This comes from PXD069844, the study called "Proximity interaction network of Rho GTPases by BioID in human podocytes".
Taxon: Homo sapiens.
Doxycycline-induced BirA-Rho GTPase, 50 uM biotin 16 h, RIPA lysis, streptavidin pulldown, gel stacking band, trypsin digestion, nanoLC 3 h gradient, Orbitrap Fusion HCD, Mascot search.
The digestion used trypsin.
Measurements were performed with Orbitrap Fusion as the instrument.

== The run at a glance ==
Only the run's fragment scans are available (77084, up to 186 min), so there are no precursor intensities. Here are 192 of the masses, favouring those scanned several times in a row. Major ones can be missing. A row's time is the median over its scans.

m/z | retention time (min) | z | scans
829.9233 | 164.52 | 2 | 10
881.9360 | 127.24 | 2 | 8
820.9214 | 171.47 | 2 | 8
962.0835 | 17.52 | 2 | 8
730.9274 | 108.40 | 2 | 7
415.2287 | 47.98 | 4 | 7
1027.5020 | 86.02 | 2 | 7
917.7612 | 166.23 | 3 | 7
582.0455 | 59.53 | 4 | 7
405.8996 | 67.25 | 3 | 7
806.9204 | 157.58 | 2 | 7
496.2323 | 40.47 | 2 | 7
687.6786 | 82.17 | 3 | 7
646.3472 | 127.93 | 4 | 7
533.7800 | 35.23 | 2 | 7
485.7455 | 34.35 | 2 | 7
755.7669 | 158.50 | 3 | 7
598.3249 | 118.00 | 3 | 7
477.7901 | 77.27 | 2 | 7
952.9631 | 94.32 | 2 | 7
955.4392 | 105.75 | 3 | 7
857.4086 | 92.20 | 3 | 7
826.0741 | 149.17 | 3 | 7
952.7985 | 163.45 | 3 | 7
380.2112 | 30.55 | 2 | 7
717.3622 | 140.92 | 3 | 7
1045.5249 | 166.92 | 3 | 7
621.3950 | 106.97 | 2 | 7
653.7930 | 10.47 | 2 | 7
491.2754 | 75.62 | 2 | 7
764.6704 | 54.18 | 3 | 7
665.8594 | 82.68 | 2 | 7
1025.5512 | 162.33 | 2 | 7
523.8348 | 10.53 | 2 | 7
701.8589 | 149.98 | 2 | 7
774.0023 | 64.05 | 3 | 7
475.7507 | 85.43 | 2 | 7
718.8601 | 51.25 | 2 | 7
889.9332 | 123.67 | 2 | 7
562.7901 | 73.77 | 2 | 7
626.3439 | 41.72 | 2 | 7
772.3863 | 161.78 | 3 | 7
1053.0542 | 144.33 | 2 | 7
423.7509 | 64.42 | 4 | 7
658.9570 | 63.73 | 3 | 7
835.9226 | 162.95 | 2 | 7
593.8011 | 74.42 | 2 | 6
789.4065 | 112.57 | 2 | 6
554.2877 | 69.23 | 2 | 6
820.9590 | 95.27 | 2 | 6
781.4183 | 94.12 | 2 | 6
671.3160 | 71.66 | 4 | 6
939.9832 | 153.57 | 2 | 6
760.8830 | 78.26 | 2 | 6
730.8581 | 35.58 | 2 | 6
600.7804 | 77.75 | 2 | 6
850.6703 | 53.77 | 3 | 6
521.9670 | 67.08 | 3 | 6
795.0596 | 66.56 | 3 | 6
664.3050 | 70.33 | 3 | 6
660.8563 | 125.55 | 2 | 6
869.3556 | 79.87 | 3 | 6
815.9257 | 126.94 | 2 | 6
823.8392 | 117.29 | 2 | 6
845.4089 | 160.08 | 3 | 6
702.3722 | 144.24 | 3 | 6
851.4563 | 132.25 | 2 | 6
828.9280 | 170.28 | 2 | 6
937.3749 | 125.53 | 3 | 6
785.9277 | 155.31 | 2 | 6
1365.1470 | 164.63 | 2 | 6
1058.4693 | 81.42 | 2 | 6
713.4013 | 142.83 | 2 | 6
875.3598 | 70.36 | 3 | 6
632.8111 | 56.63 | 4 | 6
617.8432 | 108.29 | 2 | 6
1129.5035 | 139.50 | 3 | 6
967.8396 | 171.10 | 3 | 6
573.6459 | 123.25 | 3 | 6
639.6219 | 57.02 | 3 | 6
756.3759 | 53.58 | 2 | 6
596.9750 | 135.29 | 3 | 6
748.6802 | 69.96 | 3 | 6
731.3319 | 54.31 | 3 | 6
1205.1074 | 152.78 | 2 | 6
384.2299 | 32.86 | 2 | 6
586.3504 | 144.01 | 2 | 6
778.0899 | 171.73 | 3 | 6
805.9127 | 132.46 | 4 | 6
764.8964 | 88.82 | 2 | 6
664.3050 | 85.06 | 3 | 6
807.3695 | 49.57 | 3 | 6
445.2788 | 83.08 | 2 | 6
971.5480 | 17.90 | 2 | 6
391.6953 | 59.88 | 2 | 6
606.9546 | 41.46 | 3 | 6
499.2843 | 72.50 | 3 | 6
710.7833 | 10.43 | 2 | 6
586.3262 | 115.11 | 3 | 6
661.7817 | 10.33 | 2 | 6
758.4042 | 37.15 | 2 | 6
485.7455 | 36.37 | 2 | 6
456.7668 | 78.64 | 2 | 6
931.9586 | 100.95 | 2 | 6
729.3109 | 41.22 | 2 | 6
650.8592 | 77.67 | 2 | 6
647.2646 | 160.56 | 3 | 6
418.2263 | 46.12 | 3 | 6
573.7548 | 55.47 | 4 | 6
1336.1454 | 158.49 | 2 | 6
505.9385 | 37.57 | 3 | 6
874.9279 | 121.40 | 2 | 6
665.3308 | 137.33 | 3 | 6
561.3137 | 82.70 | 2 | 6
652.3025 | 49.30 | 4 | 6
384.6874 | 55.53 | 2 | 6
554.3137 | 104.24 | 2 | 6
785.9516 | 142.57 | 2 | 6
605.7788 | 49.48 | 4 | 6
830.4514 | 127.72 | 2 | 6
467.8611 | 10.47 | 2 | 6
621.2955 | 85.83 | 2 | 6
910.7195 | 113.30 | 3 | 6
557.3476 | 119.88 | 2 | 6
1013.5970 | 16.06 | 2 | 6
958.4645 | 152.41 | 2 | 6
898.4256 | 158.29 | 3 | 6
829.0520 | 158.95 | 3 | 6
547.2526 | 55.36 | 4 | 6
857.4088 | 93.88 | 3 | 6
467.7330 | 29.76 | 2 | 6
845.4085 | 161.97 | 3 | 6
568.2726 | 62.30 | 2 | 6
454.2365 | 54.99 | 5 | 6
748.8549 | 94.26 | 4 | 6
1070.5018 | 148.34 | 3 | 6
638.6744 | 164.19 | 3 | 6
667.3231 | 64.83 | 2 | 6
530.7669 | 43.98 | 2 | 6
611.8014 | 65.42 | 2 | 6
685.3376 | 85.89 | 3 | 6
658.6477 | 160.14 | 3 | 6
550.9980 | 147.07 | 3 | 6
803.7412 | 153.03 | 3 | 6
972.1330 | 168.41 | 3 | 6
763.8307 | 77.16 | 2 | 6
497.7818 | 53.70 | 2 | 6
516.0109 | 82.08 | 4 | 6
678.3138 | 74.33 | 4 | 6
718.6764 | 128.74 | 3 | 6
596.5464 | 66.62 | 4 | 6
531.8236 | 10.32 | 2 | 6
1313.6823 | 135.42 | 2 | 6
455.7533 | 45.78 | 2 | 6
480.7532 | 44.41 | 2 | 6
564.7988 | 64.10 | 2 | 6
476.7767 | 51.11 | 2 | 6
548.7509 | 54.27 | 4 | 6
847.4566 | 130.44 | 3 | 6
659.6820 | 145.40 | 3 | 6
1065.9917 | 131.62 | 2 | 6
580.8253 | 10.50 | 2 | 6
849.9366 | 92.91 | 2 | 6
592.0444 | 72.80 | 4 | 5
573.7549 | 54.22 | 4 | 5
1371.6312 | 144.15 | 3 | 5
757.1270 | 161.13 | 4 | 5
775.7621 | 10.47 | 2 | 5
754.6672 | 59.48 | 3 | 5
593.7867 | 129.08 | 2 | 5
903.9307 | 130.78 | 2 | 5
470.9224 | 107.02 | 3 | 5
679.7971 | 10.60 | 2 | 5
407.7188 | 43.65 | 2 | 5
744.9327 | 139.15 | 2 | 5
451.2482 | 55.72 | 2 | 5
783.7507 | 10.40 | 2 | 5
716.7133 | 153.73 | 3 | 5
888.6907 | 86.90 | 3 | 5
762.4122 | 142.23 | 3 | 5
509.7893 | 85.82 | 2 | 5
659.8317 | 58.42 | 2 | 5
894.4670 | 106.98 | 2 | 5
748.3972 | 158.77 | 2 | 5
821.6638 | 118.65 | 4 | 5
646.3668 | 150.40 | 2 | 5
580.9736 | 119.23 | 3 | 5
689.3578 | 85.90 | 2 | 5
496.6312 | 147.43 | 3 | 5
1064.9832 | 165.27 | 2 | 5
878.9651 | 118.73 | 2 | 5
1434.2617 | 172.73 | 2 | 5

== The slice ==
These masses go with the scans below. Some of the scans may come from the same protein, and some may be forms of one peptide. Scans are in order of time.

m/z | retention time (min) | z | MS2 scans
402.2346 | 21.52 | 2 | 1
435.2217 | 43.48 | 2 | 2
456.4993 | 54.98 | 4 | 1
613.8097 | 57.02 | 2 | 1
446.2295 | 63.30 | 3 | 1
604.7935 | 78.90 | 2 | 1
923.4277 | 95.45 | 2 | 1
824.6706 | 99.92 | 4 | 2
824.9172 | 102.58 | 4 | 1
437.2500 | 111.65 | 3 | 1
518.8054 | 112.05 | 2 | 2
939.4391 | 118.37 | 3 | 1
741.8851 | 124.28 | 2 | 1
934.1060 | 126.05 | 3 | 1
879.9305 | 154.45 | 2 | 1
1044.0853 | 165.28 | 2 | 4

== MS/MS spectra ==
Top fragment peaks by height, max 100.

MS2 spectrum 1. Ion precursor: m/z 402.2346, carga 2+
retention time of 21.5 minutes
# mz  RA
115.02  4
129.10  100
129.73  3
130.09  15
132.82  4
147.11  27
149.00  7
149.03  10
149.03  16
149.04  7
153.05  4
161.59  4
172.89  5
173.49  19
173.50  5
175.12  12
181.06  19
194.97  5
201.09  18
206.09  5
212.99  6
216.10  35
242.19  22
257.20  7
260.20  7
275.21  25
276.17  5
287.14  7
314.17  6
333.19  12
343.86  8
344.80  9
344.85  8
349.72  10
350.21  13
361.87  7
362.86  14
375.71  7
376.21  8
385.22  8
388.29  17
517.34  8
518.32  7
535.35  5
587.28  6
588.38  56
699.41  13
Peak identities:
y1-H2O	129.10
y5	588.38
b2	216.10
y1	147.11
y2	275.21
y3	388.29
y1-NH3	130.09
y6-NH3²⁺	350.21
y6-NH3	699.41
y6-H2O²⁺	349.72
y4	517.34
y2-H2O	257.20
b3	287.14
internal-AEL	314.17
ID: SQAELKK (confidence 85%) or another sequence or form (confidence 15%)
Source protein: BAR/IMD domain-containing adapter protein 2-like 1 (BAIAP2L1, Q9UHR4)

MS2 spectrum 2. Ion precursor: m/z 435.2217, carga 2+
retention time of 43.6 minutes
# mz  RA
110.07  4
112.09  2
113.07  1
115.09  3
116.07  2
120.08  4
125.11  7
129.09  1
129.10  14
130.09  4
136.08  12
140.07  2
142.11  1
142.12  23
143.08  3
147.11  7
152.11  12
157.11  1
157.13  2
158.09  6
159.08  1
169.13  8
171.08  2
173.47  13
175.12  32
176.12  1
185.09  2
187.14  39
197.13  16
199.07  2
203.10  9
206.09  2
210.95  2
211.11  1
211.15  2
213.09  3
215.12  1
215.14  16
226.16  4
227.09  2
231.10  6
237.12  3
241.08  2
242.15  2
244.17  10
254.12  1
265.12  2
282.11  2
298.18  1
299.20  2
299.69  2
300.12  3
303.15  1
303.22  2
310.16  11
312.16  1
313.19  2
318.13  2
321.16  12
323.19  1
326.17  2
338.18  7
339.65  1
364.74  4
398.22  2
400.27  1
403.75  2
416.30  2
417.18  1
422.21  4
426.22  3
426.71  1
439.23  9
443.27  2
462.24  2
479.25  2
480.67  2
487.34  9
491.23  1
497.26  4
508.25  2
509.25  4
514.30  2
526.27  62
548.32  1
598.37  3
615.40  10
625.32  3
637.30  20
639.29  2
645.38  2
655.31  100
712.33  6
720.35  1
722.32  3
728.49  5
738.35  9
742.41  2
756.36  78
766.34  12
Peak identities:
y5	655.31
y6	756.36
y4	526.27
a2	187.14
y1	175.12
y5-H2O	637.30
b2	215.14
b2-H2O	197.13
Imm-Y	136.08
y2-NH3	321.16
y3	439.23
y6-H2O	738.35
internal-TE-CO	203.10
y2	338.18
internal-TE	231.10
y1-NH3	158.09
y3-NH3	422.21
y4-NH3	509.25
internal-TY-CO	237.12
prec-H2O²⁺	426.22
internal-TE-H2O	213.09
internal-TES-H2O	300.12
y4-H2O	508.25
internal-TY	265.12
internal-TES	318.13
b3-H2O	326.17
Imm-R-NH3	112.09
prec-NH3²⁺	426.71
y1-H2O	157.11
ID: LTESTYR (confidence 99%)
Source protein: BAR/IMD domain-containing adapter protein 2-like 1 (BAIAP2L1, Q9UHR4)

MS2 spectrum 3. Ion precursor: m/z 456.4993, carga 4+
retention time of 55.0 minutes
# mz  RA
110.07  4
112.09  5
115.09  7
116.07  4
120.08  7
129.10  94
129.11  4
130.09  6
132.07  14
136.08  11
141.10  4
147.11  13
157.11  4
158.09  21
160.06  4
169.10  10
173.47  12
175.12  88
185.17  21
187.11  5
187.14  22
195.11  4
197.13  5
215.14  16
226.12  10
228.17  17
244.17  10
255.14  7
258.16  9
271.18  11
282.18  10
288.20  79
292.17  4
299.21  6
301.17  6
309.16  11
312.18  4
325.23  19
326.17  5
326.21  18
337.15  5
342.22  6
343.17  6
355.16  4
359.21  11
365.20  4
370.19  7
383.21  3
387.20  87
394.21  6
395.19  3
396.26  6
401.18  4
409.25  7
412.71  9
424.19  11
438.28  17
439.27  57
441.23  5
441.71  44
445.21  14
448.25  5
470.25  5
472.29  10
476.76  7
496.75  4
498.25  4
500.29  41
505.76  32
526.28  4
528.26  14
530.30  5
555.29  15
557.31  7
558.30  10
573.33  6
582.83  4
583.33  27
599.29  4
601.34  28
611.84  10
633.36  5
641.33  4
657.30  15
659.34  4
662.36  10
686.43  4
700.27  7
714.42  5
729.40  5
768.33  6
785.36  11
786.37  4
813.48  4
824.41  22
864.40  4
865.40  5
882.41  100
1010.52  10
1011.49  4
Peak identities: no assignments
ID: no confident match

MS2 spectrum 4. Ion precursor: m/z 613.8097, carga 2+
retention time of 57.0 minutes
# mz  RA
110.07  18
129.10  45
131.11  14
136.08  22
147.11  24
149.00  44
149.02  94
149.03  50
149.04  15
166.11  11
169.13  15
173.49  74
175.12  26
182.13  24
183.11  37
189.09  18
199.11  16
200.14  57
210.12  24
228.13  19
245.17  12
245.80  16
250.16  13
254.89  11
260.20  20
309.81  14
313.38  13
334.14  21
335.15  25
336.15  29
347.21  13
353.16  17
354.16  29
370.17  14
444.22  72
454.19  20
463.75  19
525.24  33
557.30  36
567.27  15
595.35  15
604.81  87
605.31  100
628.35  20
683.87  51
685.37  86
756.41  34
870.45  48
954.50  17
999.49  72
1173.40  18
Peak identities:
prec-H2O²⁺ M+1	605.31
prec-H2O²⁺	604.81
y7	685.37
y4	444.22
y10	999.49
a2	200.14
y9	870.45
y5	557.30
y8	756.41
b5-NH3	525.24
y1	175.12
b2-H2O	210.12
b4-NH3	454.19
y6	628.35
b2	228.13
ID: QVENAGAIGPS[Formyl]R (confidence 85%) or another sequence or form (confidence 15%)
Source protein: Septin-9 (SEPTIN9, Q9UHD8)

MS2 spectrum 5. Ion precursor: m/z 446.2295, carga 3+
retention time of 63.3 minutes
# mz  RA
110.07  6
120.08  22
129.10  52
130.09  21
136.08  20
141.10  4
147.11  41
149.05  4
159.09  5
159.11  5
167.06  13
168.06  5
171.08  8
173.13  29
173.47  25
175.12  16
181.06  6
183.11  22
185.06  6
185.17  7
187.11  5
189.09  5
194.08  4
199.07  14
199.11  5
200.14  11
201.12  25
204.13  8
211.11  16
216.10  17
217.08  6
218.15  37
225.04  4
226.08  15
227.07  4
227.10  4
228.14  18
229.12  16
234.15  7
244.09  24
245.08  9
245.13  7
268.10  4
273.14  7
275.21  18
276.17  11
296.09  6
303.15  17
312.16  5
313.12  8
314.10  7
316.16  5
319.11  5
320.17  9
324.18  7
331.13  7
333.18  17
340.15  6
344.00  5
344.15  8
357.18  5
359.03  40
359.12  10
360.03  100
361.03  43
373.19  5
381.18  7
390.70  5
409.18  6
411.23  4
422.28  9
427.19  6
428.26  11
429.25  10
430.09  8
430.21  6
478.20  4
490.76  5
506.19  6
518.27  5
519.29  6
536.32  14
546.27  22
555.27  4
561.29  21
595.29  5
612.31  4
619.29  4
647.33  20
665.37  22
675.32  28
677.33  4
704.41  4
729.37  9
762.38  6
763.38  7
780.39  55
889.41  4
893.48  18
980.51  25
Peak identities:
y6	780.39
y1-H2O	129.10
y1	147.11
y8	980.51
Imm-F	120.08
y5	665.37
y9-H2O²⁺	546.27
y1-NH3	130.09
y7	893.48
y2	275.21
b2	228.14
y5²⁺	333.18
b2-NH3	211.11
y4	536.32
a2	200.14
internal-DEN	359.12
y3	422.28
internal-NES-H2O	313.12
y6-NH3	763.38
y5-H2O²⁺	324.18
internal-NES	331.13
b4-NH3	427.19
internal-DENF	506.19
y6-H2O	762.38
b3-NH3	340.15
b3	357.18
y8²⁺	490.76
y6²⁺	390.70
y9²⁺	555.27
y10²⁺	612.31
ID: LNESLDENFKK (confidence 99%)
Source protein: BAR/IMD domain-containing adapter protein 2-like 1 (BAIAP2L1, Q9UHR4)

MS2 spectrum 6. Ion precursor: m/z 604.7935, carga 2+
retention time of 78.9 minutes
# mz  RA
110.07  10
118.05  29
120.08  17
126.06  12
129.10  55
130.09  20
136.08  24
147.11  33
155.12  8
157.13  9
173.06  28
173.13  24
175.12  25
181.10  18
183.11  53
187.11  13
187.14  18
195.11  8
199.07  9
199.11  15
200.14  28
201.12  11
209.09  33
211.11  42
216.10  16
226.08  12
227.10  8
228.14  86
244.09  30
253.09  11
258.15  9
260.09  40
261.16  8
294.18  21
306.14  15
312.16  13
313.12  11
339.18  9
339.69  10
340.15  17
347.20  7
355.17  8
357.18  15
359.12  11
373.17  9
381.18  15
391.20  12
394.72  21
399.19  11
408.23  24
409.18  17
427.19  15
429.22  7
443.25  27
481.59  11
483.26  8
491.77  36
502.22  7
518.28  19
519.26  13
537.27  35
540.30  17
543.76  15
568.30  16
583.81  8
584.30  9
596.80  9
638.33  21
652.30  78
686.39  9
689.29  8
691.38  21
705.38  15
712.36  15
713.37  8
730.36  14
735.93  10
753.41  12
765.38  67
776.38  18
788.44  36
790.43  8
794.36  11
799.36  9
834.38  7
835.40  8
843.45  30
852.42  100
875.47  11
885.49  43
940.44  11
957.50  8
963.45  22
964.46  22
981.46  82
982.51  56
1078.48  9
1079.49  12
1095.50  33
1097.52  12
Compared with scan 5, this peptide measures about 128.09 Da lighter. Recurring here: scan 5's b2, b3 and y1. Shifted by that mass: that scan's y3 to 294.18 (y2 here), y4 to 408.23 (y3 here), y5 to 537.27 (y4 here), y6 to 652.30 (y5 here), y7 to 765.38 (y6 here).
Peak identities:
y7	852.42
b2	228.14
y8	981.46
y5	652.30
y6	765.38
y1-H2O	129.10
b2-NH3	211.11
y4	537.27
y1	147.11
y9	1095.50
a2	200.14
y3	408.23
y8-H2O M+1	964.46
y8-H2O	963.45
y2	294.18
y1-NH3	130.09
Imm-F	120.08
b3-NH3	340.15
b3	357.18
b4-NH3	427.19
y4-H2O	519.26
y3-NH3	391.20
internal-DEN	359.12
y9-NH3	1078.48
ID: LNESLDENFK (confidence 99%)
Source protein: BAR/IMD domain-containing adapter protein 2-like 1 (BAIAP2L1, Q9UHR4)

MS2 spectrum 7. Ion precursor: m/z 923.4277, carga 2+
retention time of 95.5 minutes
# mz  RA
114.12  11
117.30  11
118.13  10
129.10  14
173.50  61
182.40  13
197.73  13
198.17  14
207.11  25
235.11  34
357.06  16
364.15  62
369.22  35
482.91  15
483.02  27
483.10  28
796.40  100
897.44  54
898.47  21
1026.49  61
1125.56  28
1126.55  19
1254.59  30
Peak identities:
y7	796.40
b3	364.15
y9	1026.49
y8	897.44
y3	369.22
b2	235.11
y11	1254.59
y10	1125.56
a2	207.11
ID: SFEVEEVETPNS[Formyl]TPPR (confidence 65%) or SFEVEEVETPNST[Formyl]PPR (confidence 25%) or another sequence or form (confidence 10%)
The site of the modification is ambiguous.
Source protein: Septin-9 (SEPTIN9, Q9UHD8)

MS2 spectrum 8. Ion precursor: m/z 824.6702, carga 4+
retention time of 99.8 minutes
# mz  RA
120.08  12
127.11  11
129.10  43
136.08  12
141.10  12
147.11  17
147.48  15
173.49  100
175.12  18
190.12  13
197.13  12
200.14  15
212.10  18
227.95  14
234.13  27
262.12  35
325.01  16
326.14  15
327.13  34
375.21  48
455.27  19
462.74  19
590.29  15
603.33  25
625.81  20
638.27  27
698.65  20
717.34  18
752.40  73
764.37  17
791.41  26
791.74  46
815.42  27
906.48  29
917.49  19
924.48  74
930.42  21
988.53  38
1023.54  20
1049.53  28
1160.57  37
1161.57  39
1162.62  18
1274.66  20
Peak identities:
b10	924.48
y14²⁺	752.40
y1-H2O	129.10
internal-PND	327.13
b10-H2O	906.48
y10	1049.53
y23³⁺	791.41
b13²⁺	625.81
y20²⁺	1023.54
b10²⁺	462.74
b5	455.27
y11	1162.62
y1	147.11
a2	141.10
Imm-F	120.08
ID: APASKPETAAPNDANGTAKPPFLSGENPFATVK (confidence 60%) or another sequence or form (confidence 40%)
Source protein: BAR/IMD domain-containing adapter protein 2-like 1 (BAIAP2L1, Q9UHR4), if the peptide is right
Likely interfering peptide: NFILDQTNVSAAAQR/2 at m/z 824.43, with y1 175.12, b2 262.12, b3 375.21, y6 603.33, y9 917.49, y11 1160.57

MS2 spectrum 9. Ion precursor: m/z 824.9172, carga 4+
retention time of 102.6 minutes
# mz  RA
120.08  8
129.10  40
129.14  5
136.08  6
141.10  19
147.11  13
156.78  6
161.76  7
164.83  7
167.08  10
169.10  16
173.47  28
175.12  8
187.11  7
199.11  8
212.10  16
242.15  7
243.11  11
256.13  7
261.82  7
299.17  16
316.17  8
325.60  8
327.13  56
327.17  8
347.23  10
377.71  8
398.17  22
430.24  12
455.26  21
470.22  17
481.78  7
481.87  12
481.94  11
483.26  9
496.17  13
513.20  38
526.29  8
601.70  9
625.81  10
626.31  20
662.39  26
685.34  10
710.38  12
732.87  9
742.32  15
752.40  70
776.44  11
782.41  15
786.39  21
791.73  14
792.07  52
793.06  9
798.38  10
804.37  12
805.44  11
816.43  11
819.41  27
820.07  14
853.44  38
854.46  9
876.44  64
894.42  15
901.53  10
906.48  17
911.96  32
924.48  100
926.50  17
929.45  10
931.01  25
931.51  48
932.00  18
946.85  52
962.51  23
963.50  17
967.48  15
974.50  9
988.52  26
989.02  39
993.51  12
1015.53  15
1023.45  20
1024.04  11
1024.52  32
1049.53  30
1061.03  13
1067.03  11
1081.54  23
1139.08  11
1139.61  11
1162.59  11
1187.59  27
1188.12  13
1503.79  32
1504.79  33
Peak identities:
b10	924.48
y14²⁺	752.40
internal-PND	327.13
y18²⁺ M+1	931.51
y1-H2O	129.10
y19²⁺ M+1	989.02
internal-PNDAN[Deamidated]	513.20
b9	853.44
y14 M+1	1504.79
y14	1503.79
y10	1049.53
b25-H2O²⁺	1187.59
y19²⁺	988.52
y6	662.39
y18²⁺	931.01
y21²⁺	1081.54
y9	962.51
internal-APND	398.17
b5	455.26
a2	141.10
b10-H2O	906.48
a4	299.17
b2	169.10
b8	782.41
y20-NH3²⁺	1015.53
y23³⁺	791.73
y1	147.11
y20²⁺	1024.04
y11	1162.59
y15²⁺	816.43
y7	776.44
b13²⁺	625.81
y3	347.23
b4	327.17
Imm-F	120.08
internal-PFA	316.17
internal-PAS	256.13
ID: APASKPETAAPNDAN[Deamidated]GTAKPPFLSGENPFATVK (confidence 95%)
Source protein: BAR/IMD domain-containing adapter protein 2-like 1 (BAIAP2L1, Q9UHR4)

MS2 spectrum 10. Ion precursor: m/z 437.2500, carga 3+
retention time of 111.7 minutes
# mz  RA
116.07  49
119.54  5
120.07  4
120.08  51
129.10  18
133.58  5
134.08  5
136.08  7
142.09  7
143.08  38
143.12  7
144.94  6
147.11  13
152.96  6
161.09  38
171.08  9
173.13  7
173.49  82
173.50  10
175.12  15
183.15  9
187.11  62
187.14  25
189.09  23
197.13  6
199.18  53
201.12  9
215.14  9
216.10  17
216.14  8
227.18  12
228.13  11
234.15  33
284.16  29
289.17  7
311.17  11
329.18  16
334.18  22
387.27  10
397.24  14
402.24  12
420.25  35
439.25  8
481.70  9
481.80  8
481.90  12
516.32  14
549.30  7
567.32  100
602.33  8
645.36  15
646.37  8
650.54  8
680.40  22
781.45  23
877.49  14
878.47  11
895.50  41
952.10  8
Peak identities:
y4	567.32
internal-LI-CO	199.18
Imm-F	120.08
y7	895.50
a2	161.09
y3	420.25
y2	234.15
y4²⁺	284.16
internal-TL-CO	187.14
b2	189.09
y6	781.45
y5	680.40
internal-FK[Carboxymethyl]	334.18
y1-H2O	129.10
internal-NT	216.10
internal-INT	329.18
b4-H2O	397.24
y7-H2O	877.49
y1	147.11
y3-H2O	402.24
internal-LI	227.18
internal-IN	228.13
internal-INT-H2O	311.17
y7-NH3	878.47
b2-H2O	171.08
internal-TL	215.14
y2-H2O	216.14
y7-H2O²⁺	439.25
y4-H2O	549.30
internal-TL-H2O	197.13
ID: STLINTLFK[Carboxymethyl]SK (confidence 75%) or another sequence or form (confidence 25%)
Source protein: Septin-9 (SEPTIN9, Q9UHD8), if the peptide is right

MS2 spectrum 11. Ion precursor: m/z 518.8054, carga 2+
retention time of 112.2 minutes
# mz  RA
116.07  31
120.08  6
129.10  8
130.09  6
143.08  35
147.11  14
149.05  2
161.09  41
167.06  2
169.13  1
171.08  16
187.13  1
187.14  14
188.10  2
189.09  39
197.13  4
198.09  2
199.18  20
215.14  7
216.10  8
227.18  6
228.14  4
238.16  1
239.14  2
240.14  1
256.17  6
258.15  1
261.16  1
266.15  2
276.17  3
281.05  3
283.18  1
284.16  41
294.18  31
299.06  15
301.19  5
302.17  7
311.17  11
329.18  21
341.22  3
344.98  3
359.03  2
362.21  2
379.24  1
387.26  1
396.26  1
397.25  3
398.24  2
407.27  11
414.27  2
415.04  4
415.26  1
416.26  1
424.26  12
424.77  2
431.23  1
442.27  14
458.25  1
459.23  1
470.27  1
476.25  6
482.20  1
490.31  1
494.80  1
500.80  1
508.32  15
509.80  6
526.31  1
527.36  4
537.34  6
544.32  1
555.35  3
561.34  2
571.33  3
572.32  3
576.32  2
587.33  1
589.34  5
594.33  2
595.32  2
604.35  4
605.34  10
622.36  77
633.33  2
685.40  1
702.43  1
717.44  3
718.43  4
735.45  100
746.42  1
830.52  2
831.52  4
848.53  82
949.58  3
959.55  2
Peak identities:
y6	735.45
y7	848.53
y5	622.36
a2	161.09
b3-H2O	284.16
b2	189.09
y2	294.18
internal-INT	329.18
internal-LI-CO	199.18
b2-H2O	171.08
y4	508.32
internal-TLIN	442.27
internal-TL-CO	187.14
y1	147.11
y3	407.27
internal-INT-H2O	311.17
y5-NH3	605.34
y1-H2O	129.10
internal-NT	216.10
b3	302.17
internal-TL	215.14
prec-H2O²⁺	509.80
internal-LI	227.18
y1-NH3	130.09
Imm-F	120.08
internal-NTLF	476.25
internal-IN	228.14
y5-H2O	604.35
internal-TL-H2O	197.13
y6-H2O	717.44
y2-H2O	276.17
internal-LIN	341.22
y8	949.58
b4-H2O	397.25
y7-H2O	830.52
internal-NT-H2O	198.09
internal-TLF	362.21
internal-NT-CO	188.10
y7²⁺	424.77
a4	387.26
y4-H2O	490.31
b4	415.26
y7-NH3²⁺	416.26
ID: STLINTLFK (confidence 99%)
Source protein: Septin-9 (SEPTIN9, Q9UHD8)

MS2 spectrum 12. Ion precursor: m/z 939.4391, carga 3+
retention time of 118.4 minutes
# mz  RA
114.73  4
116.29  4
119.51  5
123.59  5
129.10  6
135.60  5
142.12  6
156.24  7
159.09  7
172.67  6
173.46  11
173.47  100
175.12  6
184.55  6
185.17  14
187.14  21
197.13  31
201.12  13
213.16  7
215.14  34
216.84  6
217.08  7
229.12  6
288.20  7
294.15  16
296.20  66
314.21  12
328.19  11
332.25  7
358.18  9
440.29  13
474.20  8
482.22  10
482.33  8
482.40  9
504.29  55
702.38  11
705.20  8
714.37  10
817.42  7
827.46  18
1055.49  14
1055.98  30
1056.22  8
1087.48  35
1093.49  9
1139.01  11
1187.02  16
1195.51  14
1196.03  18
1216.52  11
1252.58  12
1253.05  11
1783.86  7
Peak identities:
b3-H2O	296.20
y4	504.29
y18²⁺	1087.48
b2	215.14
b2-H2O	197.13
a2	187.14
y2	294.15
y20-NH3²⁺	1187.02
y20²⁺	1195.51
internal-VI-CO	185.17
y18-CH4SO²⁺	1055.49
internal-TV	201.12
y4-CH4SO	440.29
b3	314.21
internal-VID	328.19
internal-PIM[Oxidation]	358.18
y8	1093.49
internal-PGFGD	474.20
internal-DT	217.08
Imm-W	159.09
internal-VI	213.16
y1-H2O	129.10
internal-ID	229.12
ID: LTVIDTPGFGDHINNENC[Carboxymethyl]WQPIM[Oxidation]K (confidence 90%)
Source protein: Septin-9 (SEPTIN9, Q9UHD8)

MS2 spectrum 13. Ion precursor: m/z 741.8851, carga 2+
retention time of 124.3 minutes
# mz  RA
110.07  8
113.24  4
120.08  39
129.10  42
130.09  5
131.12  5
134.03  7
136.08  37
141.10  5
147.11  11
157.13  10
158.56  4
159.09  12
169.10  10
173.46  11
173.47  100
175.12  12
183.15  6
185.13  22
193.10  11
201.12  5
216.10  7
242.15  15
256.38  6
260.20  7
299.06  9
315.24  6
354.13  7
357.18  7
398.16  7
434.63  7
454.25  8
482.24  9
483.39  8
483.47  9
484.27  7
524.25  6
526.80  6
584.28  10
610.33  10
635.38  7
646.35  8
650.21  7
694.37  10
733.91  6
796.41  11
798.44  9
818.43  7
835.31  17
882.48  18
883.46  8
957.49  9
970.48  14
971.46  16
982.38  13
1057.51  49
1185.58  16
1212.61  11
Peak identities:
y9	1057.51
Imm-F	120.08
b2	185.13
y10	1185.58
y8	970.48
y1	175.12
y6	796.41
a2	157.13
y10-H2O²⁺	584.28
ID: LALQSSSC[Carboxymethyl]LSLFR (confidence 99%)
Source protein: Nck-associated protein 1 (NCKAP1, Q9Y2A7)

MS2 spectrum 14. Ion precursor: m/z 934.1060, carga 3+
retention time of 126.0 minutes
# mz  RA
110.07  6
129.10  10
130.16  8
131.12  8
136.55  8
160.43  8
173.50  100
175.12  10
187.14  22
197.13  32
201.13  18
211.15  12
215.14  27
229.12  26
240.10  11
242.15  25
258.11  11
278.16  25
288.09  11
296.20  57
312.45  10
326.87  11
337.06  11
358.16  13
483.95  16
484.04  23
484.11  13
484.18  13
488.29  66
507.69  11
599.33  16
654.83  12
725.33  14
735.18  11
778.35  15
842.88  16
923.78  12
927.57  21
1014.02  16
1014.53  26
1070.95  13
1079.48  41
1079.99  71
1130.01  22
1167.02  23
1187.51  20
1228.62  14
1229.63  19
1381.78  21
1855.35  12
Against scan 12, this peptide measures about 16.00 Da lighter. The peaks in common include that scan's b2. Shifted by that mass, divided by the ion's charge: scan 12's y2 to 278.16, y4 to 488.29, y18²⁺ to 1079.48, y20²⁺ to 1187.51.
Peak identities:
y18²⁺ M+1	1079.99
y4	488.29
b3-H2O	296.20
y18²⁺	1079.48
b2-H2O	197.13
b2	215.14
y2	278.16
a2	187.14
y19²⁺	1130.01
y20²⁺	1187.51
y13²⁺	842.88
y5-NH3	599.33
y18-NH3²⁺	1070.95
y1-H2O	129.10
Imm-H	110.07
ID: LTVIDTPGFGDHINNENC[Carboxymethyl]WQPIMK (confidence 90%)
Source protein: Septin-9 (SEPTIN9, Q9UHD8)

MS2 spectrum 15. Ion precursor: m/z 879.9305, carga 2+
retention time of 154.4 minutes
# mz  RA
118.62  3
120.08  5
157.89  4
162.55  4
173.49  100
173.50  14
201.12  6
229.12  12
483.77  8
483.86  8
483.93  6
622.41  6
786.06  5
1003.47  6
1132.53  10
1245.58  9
Peak identities:
b2	229.12
y9	1132.53
y10	1245.58
a2	201.12
y8	1003.47
ID: DLVWLEEIQEEAER (confidence 90%)
Source protein: Inner centromere protein (INCENP, Q9NQS7)

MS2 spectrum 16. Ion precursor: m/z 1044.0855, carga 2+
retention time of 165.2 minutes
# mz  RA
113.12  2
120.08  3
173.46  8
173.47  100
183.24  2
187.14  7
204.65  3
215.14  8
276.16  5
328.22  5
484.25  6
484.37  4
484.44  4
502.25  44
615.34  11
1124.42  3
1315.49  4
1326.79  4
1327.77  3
Peak identities:
y4	502.25
y5	615.34
b2	215.14
a2	187.14
b3	328.22
y2	276.16
Imm-F	120.08
ID: TLLSFAQGDVITLLIPEEK (confidence 90%)
Source protein: BAR/IMD domain-containing adapter protein 2-like 1 (BAIAP2L1, Q9UHR4)

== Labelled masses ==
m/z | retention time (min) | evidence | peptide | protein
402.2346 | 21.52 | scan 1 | SQAELKK | BAIAP2L1
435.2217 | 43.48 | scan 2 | LTESTYR | BAIAP2L1
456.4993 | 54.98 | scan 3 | unassigned | -
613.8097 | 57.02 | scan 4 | QVENAGAIGPS[Formyl]R | SEPTIN9
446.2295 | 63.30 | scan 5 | LNESLDENFKK | BAIAP2L1
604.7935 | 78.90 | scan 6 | LNESLDENFK | BAIAP2L1
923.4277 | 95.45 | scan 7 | SFEVEEVETPNS[Formyl]TPPR (site uncertain) | SEPTIN9
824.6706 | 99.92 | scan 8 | APASKPETAAPNDANGTAKPPFLSGENPFATVK (uncertain) | BAIAP2L1, if the peptide is right
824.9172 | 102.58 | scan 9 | APASKPETAAPNDAN[Deamidated]GTAKPPFLSGENPFATVK | BAIAP2L1
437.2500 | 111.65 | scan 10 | STLINTLFK[Carboxymethyl]SK (uncertain) | SEPTIN9, if the peptide is right
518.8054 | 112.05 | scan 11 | STLINTLFK | SEPTIN9
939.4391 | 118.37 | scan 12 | LTVIDTPGFGDHINNENC[Carboxymethyl]WQPIM[Oxidation]K | SEPTIN9
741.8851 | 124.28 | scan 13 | LALQSSSC[Carboxymethyl]LSLFR | NCKAP1
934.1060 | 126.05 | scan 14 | LTVIDTPGFGDHINNENC[Carboxymethyl]WQPIMK | SEPTIN9
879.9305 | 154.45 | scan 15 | DLVWLEEIQEEAER | INCENP
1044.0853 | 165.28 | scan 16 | TLLSFAQGDVITLLIPEEK | BAIAP2L1

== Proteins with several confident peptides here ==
- Scans 1, 2, 5, 6, 9 and 16: 6 peptides of BAR/IMD domain-containing adapter protein 2-like 1 (BAIAP2L1, Q9UHR4). These scans cover residues 11-17, 85-95, 136-142, 357-375 and 464-496 of its 511 residues. Scan 8 may belong here too.
- Scans 4, 7, 11, 12 and 14: 4 peptides of Septin-9 (SEPTIN9, Q9UHD8). These scans cover residues 30-45, 118-129, 312-320 and 358-381 of its 586 residues. Scan 10 may belong here too.